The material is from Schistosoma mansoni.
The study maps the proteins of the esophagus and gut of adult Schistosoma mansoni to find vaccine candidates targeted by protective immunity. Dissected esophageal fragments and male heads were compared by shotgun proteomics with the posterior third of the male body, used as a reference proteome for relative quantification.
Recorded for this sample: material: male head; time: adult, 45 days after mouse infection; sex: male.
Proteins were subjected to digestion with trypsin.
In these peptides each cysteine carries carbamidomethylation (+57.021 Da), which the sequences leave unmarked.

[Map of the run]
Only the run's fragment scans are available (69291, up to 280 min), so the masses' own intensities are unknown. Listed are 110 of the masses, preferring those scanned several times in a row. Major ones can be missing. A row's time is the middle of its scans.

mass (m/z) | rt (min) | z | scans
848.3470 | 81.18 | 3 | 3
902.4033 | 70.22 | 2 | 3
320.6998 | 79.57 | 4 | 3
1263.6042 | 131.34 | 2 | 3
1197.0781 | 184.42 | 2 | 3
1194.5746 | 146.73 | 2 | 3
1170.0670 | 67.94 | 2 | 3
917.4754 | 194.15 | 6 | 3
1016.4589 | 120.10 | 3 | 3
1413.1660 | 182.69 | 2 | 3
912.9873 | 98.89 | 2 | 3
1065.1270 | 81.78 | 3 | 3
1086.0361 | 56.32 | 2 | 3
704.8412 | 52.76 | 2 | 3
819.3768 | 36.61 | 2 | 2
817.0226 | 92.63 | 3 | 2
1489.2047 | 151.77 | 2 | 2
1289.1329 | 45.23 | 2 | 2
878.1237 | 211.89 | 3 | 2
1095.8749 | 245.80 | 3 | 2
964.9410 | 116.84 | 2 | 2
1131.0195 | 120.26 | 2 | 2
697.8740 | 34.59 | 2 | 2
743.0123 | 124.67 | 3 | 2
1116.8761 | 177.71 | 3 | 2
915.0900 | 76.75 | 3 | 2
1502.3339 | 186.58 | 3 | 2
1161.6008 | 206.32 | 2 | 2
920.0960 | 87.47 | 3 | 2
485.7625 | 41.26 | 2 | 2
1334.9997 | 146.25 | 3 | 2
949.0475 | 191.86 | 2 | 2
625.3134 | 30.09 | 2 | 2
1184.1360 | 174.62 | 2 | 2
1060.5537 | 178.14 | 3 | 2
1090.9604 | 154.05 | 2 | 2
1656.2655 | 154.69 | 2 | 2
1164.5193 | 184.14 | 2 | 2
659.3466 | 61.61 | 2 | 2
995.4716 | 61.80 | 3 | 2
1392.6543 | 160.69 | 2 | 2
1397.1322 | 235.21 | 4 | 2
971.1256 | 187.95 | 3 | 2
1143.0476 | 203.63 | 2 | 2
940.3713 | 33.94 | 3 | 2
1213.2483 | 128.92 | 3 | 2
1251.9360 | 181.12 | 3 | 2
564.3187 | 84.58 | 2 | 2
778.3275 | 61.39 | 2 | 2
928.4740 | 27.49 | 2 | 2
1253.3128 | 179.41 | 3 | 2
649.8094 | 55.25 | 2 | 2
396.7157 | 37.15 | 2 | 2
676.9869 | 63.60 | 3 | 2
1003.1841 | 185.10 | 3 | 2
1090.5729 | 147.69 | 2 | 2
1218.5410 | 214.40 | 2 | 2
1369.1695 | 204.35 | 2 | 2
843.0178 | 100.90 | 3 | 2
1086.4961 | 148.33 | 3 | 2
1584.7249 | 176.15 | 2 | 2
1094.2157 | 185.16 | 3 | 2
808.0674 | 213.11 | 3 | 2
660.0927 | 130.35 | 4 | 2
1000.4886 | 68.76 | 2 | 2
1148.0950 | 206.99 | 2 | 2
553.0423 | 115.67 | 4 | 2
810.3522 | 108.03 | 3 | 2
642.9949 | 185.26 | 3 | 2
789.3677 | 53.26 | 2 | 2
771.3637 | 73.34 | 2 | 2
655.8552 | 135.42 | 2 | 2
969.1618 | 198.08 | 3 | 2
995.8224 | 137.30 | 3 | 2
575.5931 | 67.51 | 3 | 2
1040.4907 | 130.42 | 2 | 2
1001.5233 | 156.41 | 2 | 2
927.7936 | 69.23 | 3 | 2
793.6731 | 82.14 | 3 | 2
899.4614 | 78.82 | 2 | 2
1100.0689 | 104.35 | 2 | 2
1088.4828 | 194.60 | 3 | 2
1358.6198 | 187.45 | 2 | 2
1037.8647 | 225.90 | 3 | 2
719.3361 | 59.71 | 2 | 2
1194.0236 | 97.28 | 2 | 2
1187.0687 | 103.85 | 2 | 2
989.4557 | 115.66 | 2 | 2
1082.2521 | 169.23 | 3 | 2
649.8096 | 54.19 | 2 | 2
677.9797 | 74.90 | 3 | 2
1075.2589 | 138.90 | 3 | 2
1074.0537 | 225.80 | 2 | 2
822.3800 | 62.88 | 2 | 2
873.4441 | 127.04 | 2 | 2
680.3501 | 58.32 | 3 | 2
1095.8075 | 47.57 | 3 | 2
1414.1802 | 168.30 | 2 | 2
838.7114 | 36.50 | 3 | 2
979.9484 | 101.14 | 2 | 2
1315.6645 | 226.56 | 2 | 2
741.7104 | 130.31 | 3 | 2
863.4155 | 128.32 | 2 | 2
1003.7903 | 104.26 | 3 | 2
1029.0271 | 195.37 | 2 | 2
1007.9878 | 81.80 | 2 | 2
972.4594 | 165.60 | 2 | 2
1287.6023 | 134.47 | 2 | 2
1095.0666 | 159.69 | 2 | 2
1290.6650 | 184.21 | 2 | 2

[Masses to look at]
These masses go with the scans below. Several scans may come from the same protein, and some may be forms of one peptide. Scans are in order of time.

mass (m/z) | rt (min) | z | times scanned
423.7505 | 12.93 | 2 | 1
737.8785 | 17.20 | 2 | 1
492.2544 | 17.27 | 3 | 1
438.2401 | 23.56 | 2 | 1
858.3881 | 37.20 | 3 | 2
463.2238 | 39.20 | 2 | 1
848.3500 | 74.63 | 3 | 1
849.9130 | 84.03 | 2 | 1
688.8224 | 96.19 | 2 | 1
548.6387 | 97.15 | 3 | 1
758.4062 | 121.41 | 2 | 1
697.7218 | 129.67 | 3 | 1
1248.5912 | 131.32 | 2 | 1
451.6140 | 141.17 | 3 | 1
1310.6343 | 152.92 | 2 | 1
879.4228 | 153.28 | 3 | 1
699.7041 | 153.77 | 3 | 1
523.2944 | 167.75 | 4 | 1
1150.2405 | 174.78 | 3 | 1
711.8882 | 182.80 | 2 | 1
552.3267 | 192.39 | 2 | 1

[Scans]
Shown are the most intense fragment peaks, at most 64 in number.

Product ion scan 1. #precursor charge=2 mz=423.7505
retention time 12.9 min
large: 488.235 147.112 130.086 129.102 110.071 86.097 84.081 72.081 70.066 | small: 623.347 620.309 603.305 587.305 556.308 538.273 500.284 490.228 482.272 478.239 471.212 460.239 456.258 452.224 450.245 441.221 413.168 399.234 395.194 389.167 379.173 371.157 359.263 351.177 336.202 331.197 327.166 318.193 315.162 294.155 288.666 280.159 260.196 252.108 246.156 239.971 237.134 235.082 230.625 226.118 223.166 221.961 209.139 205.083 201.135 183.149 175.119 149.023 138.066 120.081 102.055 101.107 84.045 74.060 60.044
Peak assignments:
147.112  y(1)
260.196  y(2)
359.263  y(3)
252.108  b(2)
389.167  b(3)
488.235  b(4)
587.305  b(5)
294.155  b(5)²⁺
129.102  y(1)-H2O
130.086  y(1)-NH3
235.082  b(2)-NH3
371.157  b(3)-H2O
471.212  b(4)-NH3
460.239  a(4)
209.139  internal HV-CO
237.134  internal HV
336.202  internal HVV
351.177  internal NHV
450.245  internal NHVV
72.081  Imm-V
84.081  Imm-K-NH3
86.097  Imm-L/I
101.107  Imm-K
110.071  Imm-H
Match: HNHVVLK
Reliability: confident, 99%
Likely co-fragmented peptide: RIETM[Oxidation]SPEHR, 3+, precursor 424.54. Ions: y(1) 175.119, b(3) 399.234, y(3) 441.221, b(4) 500.284, y(4) 538.273

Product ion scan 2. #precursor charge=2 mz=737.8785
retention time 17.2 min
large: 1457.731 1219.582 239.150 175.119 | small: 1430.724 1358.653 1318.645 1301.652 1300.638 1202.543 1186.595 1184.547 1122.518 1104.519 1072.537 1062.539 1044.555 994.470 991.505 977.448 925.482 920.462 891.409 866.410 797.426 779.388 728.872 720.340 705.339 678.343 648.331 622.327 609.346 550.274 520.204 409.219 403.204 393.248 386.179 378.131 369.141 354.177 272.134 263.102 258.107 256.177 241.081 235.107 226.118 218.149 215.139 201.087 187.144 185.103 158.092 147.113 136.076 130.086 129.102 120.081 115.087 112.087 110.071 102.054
Peak assignments:
175.119  y(1)
403.204  y(3)
550.274  y(4)
866.410  y(7)
994.470  y(8)
1122.518  y(9)
1219.582  y(10)
256.177  b(2)
609.346  b(5)
797.426  b(7)
925.482  b(8)
1186.595  b(10)
1300.638  b(11)
158.092  y(1)-NH3
272.134  y(2)-NH3
386.179  y(3)-NH3
977.448  y(8)-NH3
1104.519  y(9)-H2O
1202.543  y(10)-NH3
1358.653  y(11)-NH3
239.150  b(2)-NH3
728.872  p-H2O²⁺
226.118  internal PQ
354.177  internal PQQ
112.087  Imm-R-NH3
120.081  Imm-F
1301.652  b(11) isotope
Match: VRPQQSTQFNNR
Reliability: confident, 99%

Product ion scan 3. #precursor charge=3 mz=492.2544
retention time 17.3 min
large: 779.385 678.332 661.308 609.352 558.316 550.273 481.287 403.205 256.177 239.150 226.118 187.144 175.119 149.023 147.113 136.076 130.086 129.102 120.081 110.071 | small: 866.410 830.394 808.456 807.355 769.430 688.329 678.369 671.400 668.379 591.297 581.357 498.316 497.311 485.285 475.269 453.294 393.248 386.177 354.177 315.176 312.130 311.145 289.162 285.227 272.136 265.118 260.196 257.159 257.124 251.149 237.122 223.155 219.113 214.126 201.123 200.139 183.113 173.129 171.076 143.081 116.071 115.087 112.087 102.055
Same neutral mass as scan 2, in a different charge state and at about the same time. Shared peaks include scan 2's b(2), b(5), y(1), y(3), y(4) and y(7).
Peak assignments:
175.119  y(1)
289.162  y(2)
403.205  y(3)
550.273  y(4)
678.332  y(5)
779.385  y(6)
866.410  y(7)
256.177  b(2)
481.287  b(4)
609.352  b(5)
272.136  y(2)-NH3
386.177  y(3)-NH3
661.308  y(5)-NH3
239.150  b(2)-NH3
120.081  b(2)-NH3²⁺
678.369  b(6)-H2O
453.294  a(4)
354.177  internal PQQ
112.087  Imm-R-NH3
Match: VRPQQSTQFNNR
Reliability: confident, 99%

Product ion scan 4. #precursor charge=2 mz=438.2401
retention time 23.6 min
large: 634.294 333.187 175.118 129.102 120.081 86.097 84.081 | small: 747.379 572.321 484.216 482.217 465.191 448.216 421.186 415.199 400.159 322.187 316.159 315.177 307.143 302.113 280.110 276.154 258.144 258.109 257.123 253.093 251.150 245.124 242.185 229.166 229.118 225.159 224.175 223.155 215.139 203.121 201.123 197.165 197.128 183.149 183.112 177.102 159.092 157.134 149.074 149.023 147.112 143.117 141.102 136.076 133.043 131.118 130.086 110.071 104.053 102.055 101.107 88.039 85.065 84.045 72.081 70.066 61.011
Peak assignments:
175.118  y(1)
333.187  y(3)
448.216  y(4)
634.294  y(5)
747.379  y(6)
242.185  b(2)
245.124  y(2)-NH3
315.177  y(3)-H2O
316.159  y(3)-NH3
224.175  b(2)-H2O
225.159  b(2)-NH3
101.107  a(1)
415.199  internal LWD
84.081  Imm-K-NH3
86.097  Imm-L/I
88.039  Imm-D
159.092  Imm-W
Match: KLWDASR
Reliability: confident, 99%

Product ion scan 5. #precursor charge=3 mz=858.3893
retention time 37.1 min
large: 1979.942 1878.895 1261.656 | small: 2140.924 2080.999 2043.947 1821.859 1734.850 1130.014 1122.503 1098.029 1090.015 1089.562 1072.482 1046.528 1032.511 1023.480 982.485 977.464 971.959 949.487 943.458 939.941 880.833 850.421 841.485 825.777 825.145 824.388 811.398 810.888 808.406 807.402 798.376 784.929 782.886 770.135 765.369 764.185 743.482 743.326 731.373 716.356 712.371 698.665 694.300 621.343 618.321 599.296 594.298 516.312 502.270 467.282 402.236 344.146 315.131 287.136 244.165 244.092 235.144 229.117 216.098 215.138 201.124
Peak assignments:
618.321  y(5)
977.464  y(8)
1261.656  y(10)
782.886  y(13)²⁺
943.458  y(16)²⁺
971.959  y(17)²⁺
2043.947  y(18)
1130.014  y(20)²⁺
244.092  b(3)
315.131  b(4)
1734.850  y(15)-CH4SO
1821.859  y(16)-CH4SO
1878.895  y(17)-CH4SO
1979.942  y(18)-CH4SO
2080.999  y(19)-CH4SO
216.098  a(3)
287.136  a(4)
201.124  internal TV
Match: GDAANTTGSSM[Oxidation]STDKRPFDENTVR
Reliability: fairly confident, 90%

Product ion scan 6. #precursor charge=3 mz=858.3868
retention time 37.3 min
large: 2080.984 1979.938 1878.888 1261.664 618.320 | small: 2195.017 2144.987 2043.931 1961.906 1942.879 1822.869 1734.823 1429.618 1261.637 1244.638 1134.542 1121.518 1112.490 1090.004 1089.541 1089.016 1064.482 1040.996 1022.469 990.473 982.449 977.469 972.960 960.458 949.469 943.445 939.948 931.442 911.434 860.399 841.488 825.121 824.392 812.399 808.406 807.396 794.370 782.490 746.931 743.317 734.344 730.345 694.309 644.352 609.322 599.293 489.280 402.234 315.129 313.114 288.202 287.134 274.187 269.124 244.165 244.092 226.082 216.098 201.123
Same precursor as scan 5 and at about the same time. Recurring here: scan 5's b(3), b(4), y(5), y(8), y(10), y(16)²⁺ and y(18).
Peak assignments:
274.187  y(2)
489.280  y(4)
618.320  y(5)
977.469  y(8)
1261.664  y(10)
943.445  y(16)²⁺
1942.879  y(17)
2043.931  y(18)
1022.469  y(18)²⁺
2144.987  y(19)
244.092  b(3)
315.129  b(4)
1244.638  y(10)-NH3
911.434  y(16)-CH4SO²⁺
1878.888  y(17)-CH4SO
1979.938  y(18)-CH4SO
990.473  y(18)-CH4SO²⁺
2080.984  y(19)-CH4SO
1064.482  y(19)-NH3²⁺
2195.017  y(20)-CH4SO
1121.518  y(20)-NH3²⁺
226.082  b(3)-H2O
216.098  a(3)
287.134  a(4)
201.123  internal TV
Match: GDAANTTGSSM[Oxidation]STDKRPFDENTVR
Reliability: fairly confident, 90%

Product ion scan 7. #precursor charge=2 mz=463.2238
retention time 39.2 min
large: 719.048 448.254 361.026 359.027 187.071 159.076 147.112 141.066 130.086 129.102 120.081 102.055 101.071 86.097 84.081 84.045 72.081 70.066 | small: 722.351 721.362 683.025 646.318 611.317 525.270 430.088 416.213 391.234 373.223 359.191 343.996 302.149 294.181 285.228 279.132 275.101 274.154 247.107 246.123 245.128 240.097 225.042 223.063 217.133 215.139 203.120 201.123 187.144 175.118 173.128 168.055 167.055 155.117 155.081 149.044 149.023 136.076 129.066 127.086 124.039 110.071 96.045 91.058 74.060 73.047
Peak assignments:
147.112  y(1)
294.181  y(2)
391.234  y(3)
448.254  y(4)
611.317  y(5)
187.071  b(2)
129.102  y(1)-H2O
130.086  y(1)-NH3
373.223  y(3)-H2O
722.351  y(6)-NH3
159.076  a(2)
302.149  internal GPF
70.066  Imm-P
84.045  Imm-E-H2O
84.081  Imm-K-NH3
101.071  Imm-Q
102.055  Imm-E
120.081  Imm-F
136.076  Imm-Y
Match: GEQYGPFK
Reliability: confident, 99%

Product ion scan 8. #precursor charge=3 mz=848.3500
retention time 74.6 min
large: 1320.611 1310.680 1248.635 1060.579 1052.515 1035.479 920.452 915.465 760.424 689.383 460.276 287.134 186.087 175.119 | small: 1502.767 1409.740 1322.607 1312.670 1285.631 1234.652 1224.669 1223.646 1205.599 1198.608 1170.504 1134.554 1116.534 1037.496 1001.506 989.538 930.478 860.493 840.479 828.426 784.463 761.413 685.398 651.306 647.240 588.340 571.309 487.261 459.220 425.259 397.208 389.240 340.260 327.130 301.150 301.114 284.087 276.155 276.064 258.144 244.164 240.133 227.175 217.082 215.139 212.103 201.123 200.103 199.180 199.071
Peak assignments: no assignments
Match: unidentified

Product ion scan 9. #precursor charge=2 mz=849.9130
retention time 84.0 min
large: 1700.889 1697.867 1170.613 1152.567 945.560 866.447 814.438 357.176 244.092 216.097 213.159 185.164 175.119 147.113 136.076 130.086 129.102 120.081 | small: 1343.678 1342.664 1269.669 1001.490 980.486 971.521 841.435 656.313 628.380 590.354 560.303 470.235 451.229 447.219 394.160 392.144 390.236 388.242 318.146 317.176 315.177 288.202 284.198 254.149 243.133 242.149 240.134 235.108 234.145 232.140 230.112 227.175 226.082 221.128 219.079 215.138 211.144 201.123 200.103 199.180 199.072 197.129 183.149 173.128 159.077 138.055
Peak assignments:
147.113  y(1)
470.235  y(4)
656.313  y(5)
866.447  y(7)
980.486  y(8)
1342.664  y(11)
244.092  b(2)
357.176  b(3)
129.102  y(1)-H2O
130.086  y(1)-NH3
226.082  b(2)-H2O
216.097  a(2)
136.076  Imm-Y
Match: NEIAYQNPLWGEHK
Reliability: confident, 99%

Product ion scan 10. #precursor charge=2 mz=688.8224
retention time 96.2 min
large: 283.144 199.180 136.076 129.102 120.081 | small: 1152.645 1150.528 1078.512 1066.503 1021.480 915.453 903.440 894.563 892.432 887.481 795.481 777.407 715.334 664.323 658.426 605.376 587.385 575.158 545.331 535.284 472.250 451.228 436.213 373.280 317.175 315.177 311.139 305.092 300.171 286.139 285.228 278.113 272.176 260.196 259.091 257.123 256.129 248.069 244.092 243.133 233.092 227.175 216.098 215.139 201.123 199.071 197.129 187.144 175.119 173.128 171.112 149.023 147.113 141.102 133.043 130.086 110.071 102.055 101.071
Peak assignments:
147.113  y(1)
260.196  y(2)
373.280  y(3)
545.331  y(5)
903.440  y(8)
1066.503  y(9)
311.139  b(2)
129.102  y(1)-H2O
130.086  y(1)-NH3
283.144  a(2)
286.139  internal GDL
102.055  Imm-E
120.081  Imm-F
136.076  Imm-Y
Match: YFYNEDGDLIK
Reliability: confident, 99%

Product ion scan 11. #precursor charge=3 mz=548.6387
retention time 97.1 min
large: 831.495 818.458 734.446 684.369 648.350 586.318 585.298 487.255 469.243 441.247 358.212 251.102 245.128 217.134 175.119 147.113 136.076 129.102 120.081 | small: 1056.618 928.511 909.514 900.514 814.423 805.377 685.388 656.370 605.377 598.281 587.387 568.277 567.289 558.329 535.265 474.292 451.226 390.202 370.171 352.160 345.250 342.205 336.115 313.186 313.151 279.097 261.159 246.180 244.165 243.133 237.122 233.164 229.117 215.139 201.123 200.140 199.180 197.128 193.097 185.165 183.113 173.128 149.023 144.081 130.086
Peak assignments:
147.113  y(1)
246.180  y(2)
345.250  y(3)
173.128  y(3)²⁺
474.292  y(4)
734.446  y(6)
831.495  y(7)
313.186  b(3)
441.247  b(5)
585.298  b(7)
684.369  b(8)
129.102  y(1)-H2O
130.086  y(1)-NH3
567.289  b(7)-H2O
568.277  b(7)-NH3
656.370  a(8)
313.151  internal SPAG
358.212  internal PFL
370.171  internal PAGSG
390.202  internal FLE
469.243  internal PAGSGV
487.255  internal EPFL
685.388  internal PFLEVV
120.081  Imm-F
Match: KSPAGSGVEPFLEVVK
Reliability: confident, 99%

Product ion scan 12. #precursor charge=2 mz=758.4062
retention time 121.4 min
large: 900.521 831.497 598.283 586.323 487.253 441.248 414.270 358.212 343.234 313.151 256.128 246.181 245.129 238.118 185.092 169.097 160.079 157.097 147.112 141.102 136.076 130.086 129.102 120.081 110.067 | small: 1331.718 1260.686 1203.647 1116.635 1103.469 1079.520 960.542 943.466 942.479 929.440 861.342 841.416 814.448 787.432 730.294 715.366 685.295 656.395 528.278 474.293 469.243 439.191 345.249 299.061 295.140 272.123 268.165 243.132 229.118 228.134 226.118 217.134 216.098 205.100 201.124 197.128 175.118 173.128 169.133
Against scan 11, this peptide measures about 128.10 Da lighter. Recurring here: scan 11's y(1), y(2), y(3), y(4) and y(7). Moved by the same mass: scan 11's b(3) to 185.092 (b(2) here), b(5) to 313.151 (b(4) here).
Peak assignments:
147.112  y(1)
246.181  y(2)
345.249  y(3)
474.293  y(4)
831.497  y(7)
960.542  y(8)
1116.635  y(10)
1203.647  y(11)
1260.686  y(12)
1331.718  y(13)
185.092  b(2)
256.128  b(3)
313.151  b(4)
929.440  b(10)
129.102  y(1)-H2O
130.086  y(1)-NH3
238.118  b(3)-H2O
295.140  b(4)-H2O
439.191  b(6)-H2O
157.097  a(2)
228.134  a(3)
141.102  internal PA-CO
169.097  internal PA
201.124  internal VE-CO
216.098  internal AGS
217.134  internal PF-CO
226.118  internal PAG
229.118  internal VE
243.132  internal LE
245.129  internal PF
358.212  internal PFL
469.243  internal PAGSGV
487.253  internal EPFL
586.323  internal PFLEV
120.081  Imm-F
Match: SPAGSGVEPFLEVVK
Reliability: confident, 99%

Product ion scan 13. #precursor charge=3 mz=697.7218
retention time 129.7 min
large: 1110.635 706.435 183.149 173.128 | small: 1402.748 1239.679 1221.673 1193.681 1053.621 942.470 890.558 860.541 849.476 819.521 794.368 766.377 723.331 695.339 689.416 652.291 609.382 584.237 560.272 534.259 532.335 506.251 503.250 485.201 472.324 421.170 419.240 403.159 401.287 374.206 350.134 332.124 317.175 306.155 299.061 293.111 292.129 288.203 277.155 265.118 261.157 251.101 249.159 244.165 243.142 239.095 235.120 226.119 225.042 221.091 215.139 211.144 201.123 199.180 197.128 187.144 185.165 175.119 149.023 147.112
Peak assignments: no assignments
Match: unknown

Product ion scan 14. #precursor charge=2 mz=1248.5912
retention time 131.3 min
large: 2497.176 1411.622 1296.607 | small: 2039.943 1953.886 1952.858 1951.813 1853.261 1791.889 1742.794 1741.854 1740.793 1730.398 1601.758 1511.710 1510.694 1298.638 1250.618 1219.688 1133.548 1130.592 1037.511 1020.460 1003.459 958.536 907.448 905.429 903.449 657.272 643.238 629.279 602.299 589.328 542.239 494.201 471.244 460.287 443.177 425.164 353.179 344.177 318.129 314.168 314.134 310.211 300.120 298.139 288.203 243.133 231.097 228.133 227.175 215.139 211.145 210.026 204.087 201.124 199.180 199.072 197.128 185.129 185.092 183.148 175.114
Peak assignments:
288.203  y(2)
460.287  y(4)
589.328  y(5)
905.429  y(8)
1020.460  y(9)
1133.548  y(10)
1296.607  y(11)
1411.622  y(12)
1510.694  y(13)
1740.793  y(15)
1952.858  y(17)
227.175  b(2)
310.211  b(3)-H2O
199.180  a(2)
300.120  internal SPD
314.134  internal ESP
318.129  internal TES
443.177  internal PDTE
657.272  internal PDTEVD
1511.710  y(13) isotope
Match: LITESPDTEVDYLDNSDEATLR
Reliability: fairly confident, 90%

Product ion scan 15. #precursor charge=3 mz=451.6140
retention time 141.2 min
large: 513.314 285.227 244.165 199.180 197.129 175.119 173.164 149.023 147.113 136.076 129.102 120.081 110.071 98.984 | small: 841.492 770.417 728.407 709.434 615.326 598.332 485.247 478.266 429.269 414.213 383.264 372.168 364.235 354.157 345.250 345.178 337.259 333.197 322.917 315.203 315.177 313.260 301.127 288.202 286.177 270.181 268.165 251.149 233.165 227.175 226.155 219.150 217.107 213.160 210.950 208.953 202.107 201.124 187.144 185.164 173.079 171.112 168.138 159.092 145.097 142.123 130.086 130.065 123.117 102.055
Peak assignments:
147.113  y(1)
244.165  y(2)
315.203  y(3)
478.266  y(4)
615.326  y(5)
728.407  y(6)
841.492  y(7)
227.175  b(2)
129.102  y(1)-H2O
130.086  y(1)-NH3
226.155  y(2)-H2O
199.180  a(2)
268.165  internal LTA-H2O
286.177  internal LTA
364.235  internal ILH
372.168  internal HYA
414.213  internal LHY
485.247  internal LHYA
110.071  Imm-H
136.076  Imm-Y
Match: LLLTAILHYAPK
Reliability: confident, 99%
Likely co-fragmented peptide: AVVIYVPVPQLR, 3+, precursor 451.95. Ions: b(2) 171.112, y(1) 175.119, b(3) 270.181, y(2) 288.202, b(4) 383.264, y(4) 513.314, y(6) 709.434

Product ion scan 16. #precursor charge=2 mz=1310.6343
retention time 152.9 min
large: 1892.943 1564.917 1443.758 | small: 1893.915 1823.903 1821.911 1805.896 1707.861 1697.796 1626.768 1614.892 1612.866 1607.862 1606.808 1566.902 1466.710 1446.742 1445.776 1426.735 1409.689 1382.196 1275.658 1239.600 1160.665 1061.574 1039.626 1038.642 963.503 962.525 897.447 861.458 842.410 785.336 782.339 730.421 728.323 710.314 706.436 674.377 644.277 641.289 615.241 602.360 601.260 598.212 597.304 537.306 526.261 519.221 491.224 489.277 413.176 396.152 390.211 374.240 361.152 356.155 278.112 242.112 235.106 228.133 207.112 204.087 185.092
Peak assignments:
390.211  y(3)
489.277  y(4)
602.360  y(5)
730.421  y(6)
861.458  y(7)
962.525  y(8)
1061.574  y(9)
1160.665  y(10)
1275.658  y(11)
1443.758  y(13)
1606.808  y(14)
1707.861  y(15)
1821.911  y(16)
1892.943  y(17)
615.241  b(7)
728.323  b(8)
1426.735  y(13)-NH3
598.212  b(7)-NH3
710.314  b(8)-H2O
782.339  b(9)-NH3
185.092  internal PS
228.133  internal NL
242.112  internal PSG
361.152  internal TMQ
413.176  internal PSGGN
526.261  internal PSGGNL
Match: SDPSGGNLANTYPADVVTMQIVQSR
Reliability: confident, 99%

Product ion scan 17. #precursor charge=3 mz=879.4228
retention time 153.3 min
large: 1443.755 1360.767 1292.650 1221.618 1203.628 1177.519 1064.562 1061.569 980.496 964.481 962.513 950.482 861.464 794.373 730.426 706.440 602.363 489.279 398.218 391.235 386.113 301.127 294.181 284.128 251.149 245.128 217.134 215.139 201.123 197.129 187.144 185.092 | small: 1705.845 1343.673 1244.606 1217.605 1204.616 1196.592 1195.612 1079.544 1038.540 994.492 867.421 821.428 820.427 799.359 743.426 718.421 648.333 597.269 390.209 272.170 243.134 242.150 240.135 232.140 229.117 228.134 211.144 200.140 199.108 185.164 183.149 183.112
Against scan 16, the neutral mass is about 15.99 Da heavier. The peaks in common include scan 16's y(3), y(4), y(5), y(6), y(7), y(8) and y(9).
Peak assignments:
390.209  y(3)
489.279  y(4)
602.363  y(5)
730.426  y(6)
861.464  y(7)
962.513  y(8)
1061.569  y(9)
1217.605  y(23)²⁺
799.359  b(9)
1177.519  b(12)
245.128  y(2)-NH3
1705.845  y(15)-H2O
Match: SDPSGGNLANTYP[Oxidation]ADVVTMQIVQSR
Reliability: tentative, 60%
Also possible: SDP[Oxidation]SGGNLANTYPADVVTMQIVQSR [doubtful, 25%]
Too few site-determining ions to place the modification firmly.

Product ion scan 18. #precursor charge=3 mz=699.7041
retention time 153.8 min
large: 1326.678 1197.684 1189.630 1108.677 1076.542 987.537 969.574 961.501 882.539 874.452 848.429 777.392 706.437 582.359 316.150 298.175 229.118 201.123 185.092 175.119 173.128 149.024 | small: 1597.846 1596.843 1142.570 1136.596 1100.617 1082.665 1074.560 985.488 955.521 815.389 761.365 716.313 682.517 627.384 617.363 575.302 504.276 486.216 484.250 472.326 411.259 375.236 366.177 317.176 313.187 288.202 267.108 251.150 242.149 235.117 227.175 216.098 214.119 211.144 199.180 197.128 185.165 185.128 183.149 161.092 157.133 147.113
Peak assignments:
175.119  y(1)
288.202  y(2)
375.236  y(3)
504.276  y(4)
617.363  y(5)
777.392  y(6)
848.429  y(7)
961.501  y(8)
1076.542  y(9)
1189.630  y(10)
1326.678  y(11)
1136.596  b(10)
161.092  a(2)
366.177  internal VEH
Match: TSQLIVEHLDLACLESIR
Reliability: confident, 99%

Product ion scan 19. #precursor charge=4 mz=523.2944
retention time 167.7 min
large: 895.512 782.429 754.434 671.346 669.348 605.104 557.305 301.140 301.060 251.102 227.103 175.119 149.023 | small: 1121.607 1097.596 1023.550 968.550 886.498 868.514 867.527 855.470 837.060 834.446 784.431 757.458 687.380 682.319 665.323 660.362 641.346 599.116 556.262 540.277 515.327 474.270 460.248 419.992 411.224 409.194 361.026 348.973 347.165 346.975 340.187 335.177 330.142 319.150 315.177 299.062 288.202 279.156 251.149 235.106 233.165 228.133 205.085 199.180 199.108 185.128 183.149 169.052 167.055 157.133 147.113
Peak assignments:
175.119  y(1)
347.165  y(3)
460.248  y(4)
557.305  y(5)
279.156  y(5)²⁺
671.346  y(6)
784.431  y(7)
855.470  y(8)
968.550  y(9)
1097.596  y(10)
409.194  b(3)
556.262  b(4)
669.348  b(5)
335.177  b(5)²⁺
782.429  b(6)
895.512  b(7)
1121.607  b(9)
330.142  y(3)-NH3
540.277  y(5)-NH3
754.434  a(6)
157.133  internal LA-CO
185.128  internal LA
199.108  internal PE-CO
227.103  internal PE
228.133  internal IN
340.187  internal IPE
411.224  internal PELA
Match: RHDFLLIPELAINPLGDR as its M+1 isotope
Reliability: confident, 99%

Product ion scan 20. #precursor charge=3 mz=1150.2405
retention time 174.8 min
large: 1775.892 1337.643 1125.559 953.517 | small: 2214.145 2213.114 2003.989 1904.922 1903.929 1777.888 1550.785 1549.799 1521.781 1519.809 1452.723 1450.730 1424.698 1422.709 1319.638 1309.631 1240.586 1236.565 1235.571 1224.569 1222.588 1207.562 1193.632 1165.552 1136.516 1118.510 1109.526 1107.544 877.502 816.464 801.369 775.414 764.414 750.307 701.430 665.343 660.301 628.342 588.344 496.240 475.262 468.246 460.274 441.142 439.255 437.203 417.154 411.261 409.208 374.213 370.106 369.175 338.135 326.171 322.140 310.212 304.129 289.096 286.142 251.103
Peak assignments: no assignments
Match: unassigned

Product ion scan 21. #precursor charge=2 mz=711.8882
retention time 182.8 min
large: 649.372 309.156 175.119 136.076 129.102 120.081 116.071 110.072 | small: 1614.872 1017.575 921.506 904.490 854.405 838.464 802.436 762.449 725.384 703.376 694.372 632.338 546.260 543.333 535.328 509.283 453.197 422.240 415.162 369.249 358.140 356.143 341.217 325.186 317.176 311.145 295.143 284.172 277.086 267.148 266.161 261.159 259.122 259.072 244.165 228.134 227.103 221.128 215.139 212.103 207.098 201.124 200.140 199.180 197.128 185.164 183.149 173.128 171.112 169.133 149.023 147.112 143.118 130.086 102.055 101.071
Peak assignments:
116.071  y(1)
277.086  b(2)
546.260  b(5)
854.405  b(8)
325.186  y(3)-H2O
259.072  b(2)-H2O
358.140  b(3)-H2O
415.162  b(4)-H2O
102.055  a(1)
703.376  p-NH3²⁺
Match: EM[Oxidation]VGLPPNLLNLP
Reliability: fairly confident, 90%

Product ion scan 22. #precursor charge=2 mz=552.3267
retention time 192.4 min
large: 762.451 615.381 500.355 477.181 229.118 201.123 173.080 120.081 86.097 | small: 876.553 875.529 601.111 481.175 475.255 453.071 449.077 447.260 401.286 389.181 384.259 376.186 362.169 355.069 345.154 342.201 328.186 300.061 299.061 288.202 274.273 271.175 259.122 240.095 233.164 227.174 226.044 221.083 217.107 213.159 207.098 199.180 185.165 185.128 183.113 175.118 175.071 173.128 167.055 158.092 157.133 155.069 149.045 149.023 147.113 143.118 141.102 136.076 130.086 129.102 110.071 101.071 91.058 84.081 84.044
Peak assignments:
175.118  y(1)
288.202  y(2)
401.286  y(3)
500.355  y(4)
615.381  y(5)
762.451  y(6)
875.529  y(7)
229.118  b(2)
342.201  b(3)
158.092  y(1)-NH3
271.175  y(2)-NH3
384.259  y(3)-NH3
201.123  a(2)
185.165  internal VL-CO
199.180  internal LL-CO
213.159  internal VL
227.174  internal LL
328.186  internal DVL
362.169  internal FDV
376.186  internal LFD
475.255  internal LFDV
86.097  Imm-L/I
120.081  Imm-F
Match: DLLFDVLLR
Reliability: confident, 99%

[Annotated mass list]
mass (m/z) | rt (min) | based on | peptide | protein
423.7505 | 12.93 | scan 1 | HNHVVLK | Eukaryotic translation initiation factor 3 subunit G (A0A5K4F5N0)
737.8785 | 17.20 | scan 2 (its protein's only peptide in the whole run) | VRPQQSTQFNNR | Putative calcineurin B subunit (G4VT56) (rests on one peptide)
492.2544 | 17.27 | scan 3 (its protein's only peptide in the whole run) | VRPQQSTQFNNR | Putative calcineurin B subunit (G4VT56) (rests on one peptide)
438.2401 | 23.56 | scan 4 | KLWDASR | Short chain dehydrogenase,putative (A0A3Q0KIE2)
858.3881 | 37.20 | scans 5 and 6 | GDAANTTGSSM[Oxidation]STDKRPFDENTVR | Eukaryotic translation initiation factor 3 subunit G (A0A5K4F5N0)
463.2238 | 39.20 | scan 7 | GEQYGPFK | Short chain dehydrogenase,putative (A0A3Q0KIE2)
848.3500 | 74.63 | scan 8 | unlabelled | -
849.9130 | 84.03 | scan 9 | NEIAYQNPLWGEHK | Neuroendocrine protein 7B2 (A0A3Q0KHK1)
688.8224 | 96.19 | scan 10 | YFYNEDGDLIK | Eukaryotic translation initiation factor 3 subunit G (A0A5K4F5N0)
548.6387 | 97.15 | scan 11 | KSPAGSGVEPFLEVVK | Short chain dehydrogenase,putative (A0A3Q0KIE2)
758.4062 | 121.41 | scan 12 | SPAGSGVEPFLEVVK | Short chain dehydrogenase,putative (A0A3Q0KIE2)
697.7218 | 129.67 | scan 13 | unlabelled | -
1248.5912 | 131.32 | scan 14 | LITESPDTEVDYLDNSDEATLR | Putative guanine-nucleotide-exchange-factor (A0A5K4E9U7)
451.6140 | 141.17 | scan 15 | LLLTAILHYAPK | Putative guanine-nucleotide-exchange-factor (A0A5K4E9U7)
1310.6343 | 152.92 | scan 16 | SDPSGGNLANTYPADVVTMQIVQSR | Eukaryotic translation initiation factor 3 subunit G (A0A5K4F5N0)
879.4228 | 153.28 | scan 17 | SDPSGGNLANTYP[Oxidation]ADVVTMQIVQSR (site uncertain) | Eukaryotic translation initiation factor 3 subunit G (A0A5K4F5N0)
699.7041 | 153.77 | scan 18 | TSQLIVEHLDLACLESIR | Short chain dehydrogenase,putative (A0A3Q0KIE2)
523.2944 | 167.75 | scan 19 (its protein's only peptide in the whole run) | RHDFLLIPELAINPLGDR as its M+1 isotope | Putative calcineurin B subunit (G4VT56) (rests on one peptide)
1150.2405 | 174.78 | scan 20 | unlabelled | -
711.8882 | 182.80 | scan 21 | EM[Oxidation]VGLPPNLLNLP | Short chain dehydrogenase,putative (A0A3Q0KIE2)
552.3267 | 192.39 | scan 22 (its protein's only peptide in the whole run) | DLLFDVLLR | Anion exchange protein (G4VMR3) (rests on one peptide)

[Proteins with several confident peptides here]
- Scans 1, 5, 6, 10, 16 and 17: 4 peptides of Eukaryotic translation initiation factor 3 subunit G (A0A5K4F5N0). These scans cover residues 34-44, 74-98, 180-203 and 266-272 of its 281 residues.
- Scans 2, 3 and 19: 2 peptides of Putative calcineurin B subunit (G4VT56). These scans cover residues 48-65 and 93-104 of its 188 residues.
- Scans 4, 7, 11, 12, 18 and 21: 6 peptides of Short chain dehydrogenase,putative (A0A3Q0KIE2). These scans cover residues 77-110, 196-203 and 303-322 of its 322 residues.
- Scans 14 and 15: 2 peptides of Putative guanine-nucleotide-exchange-factor (A0A5K4E9U7). These scans cover residues 165-186 and 536-547 of its 904 residues.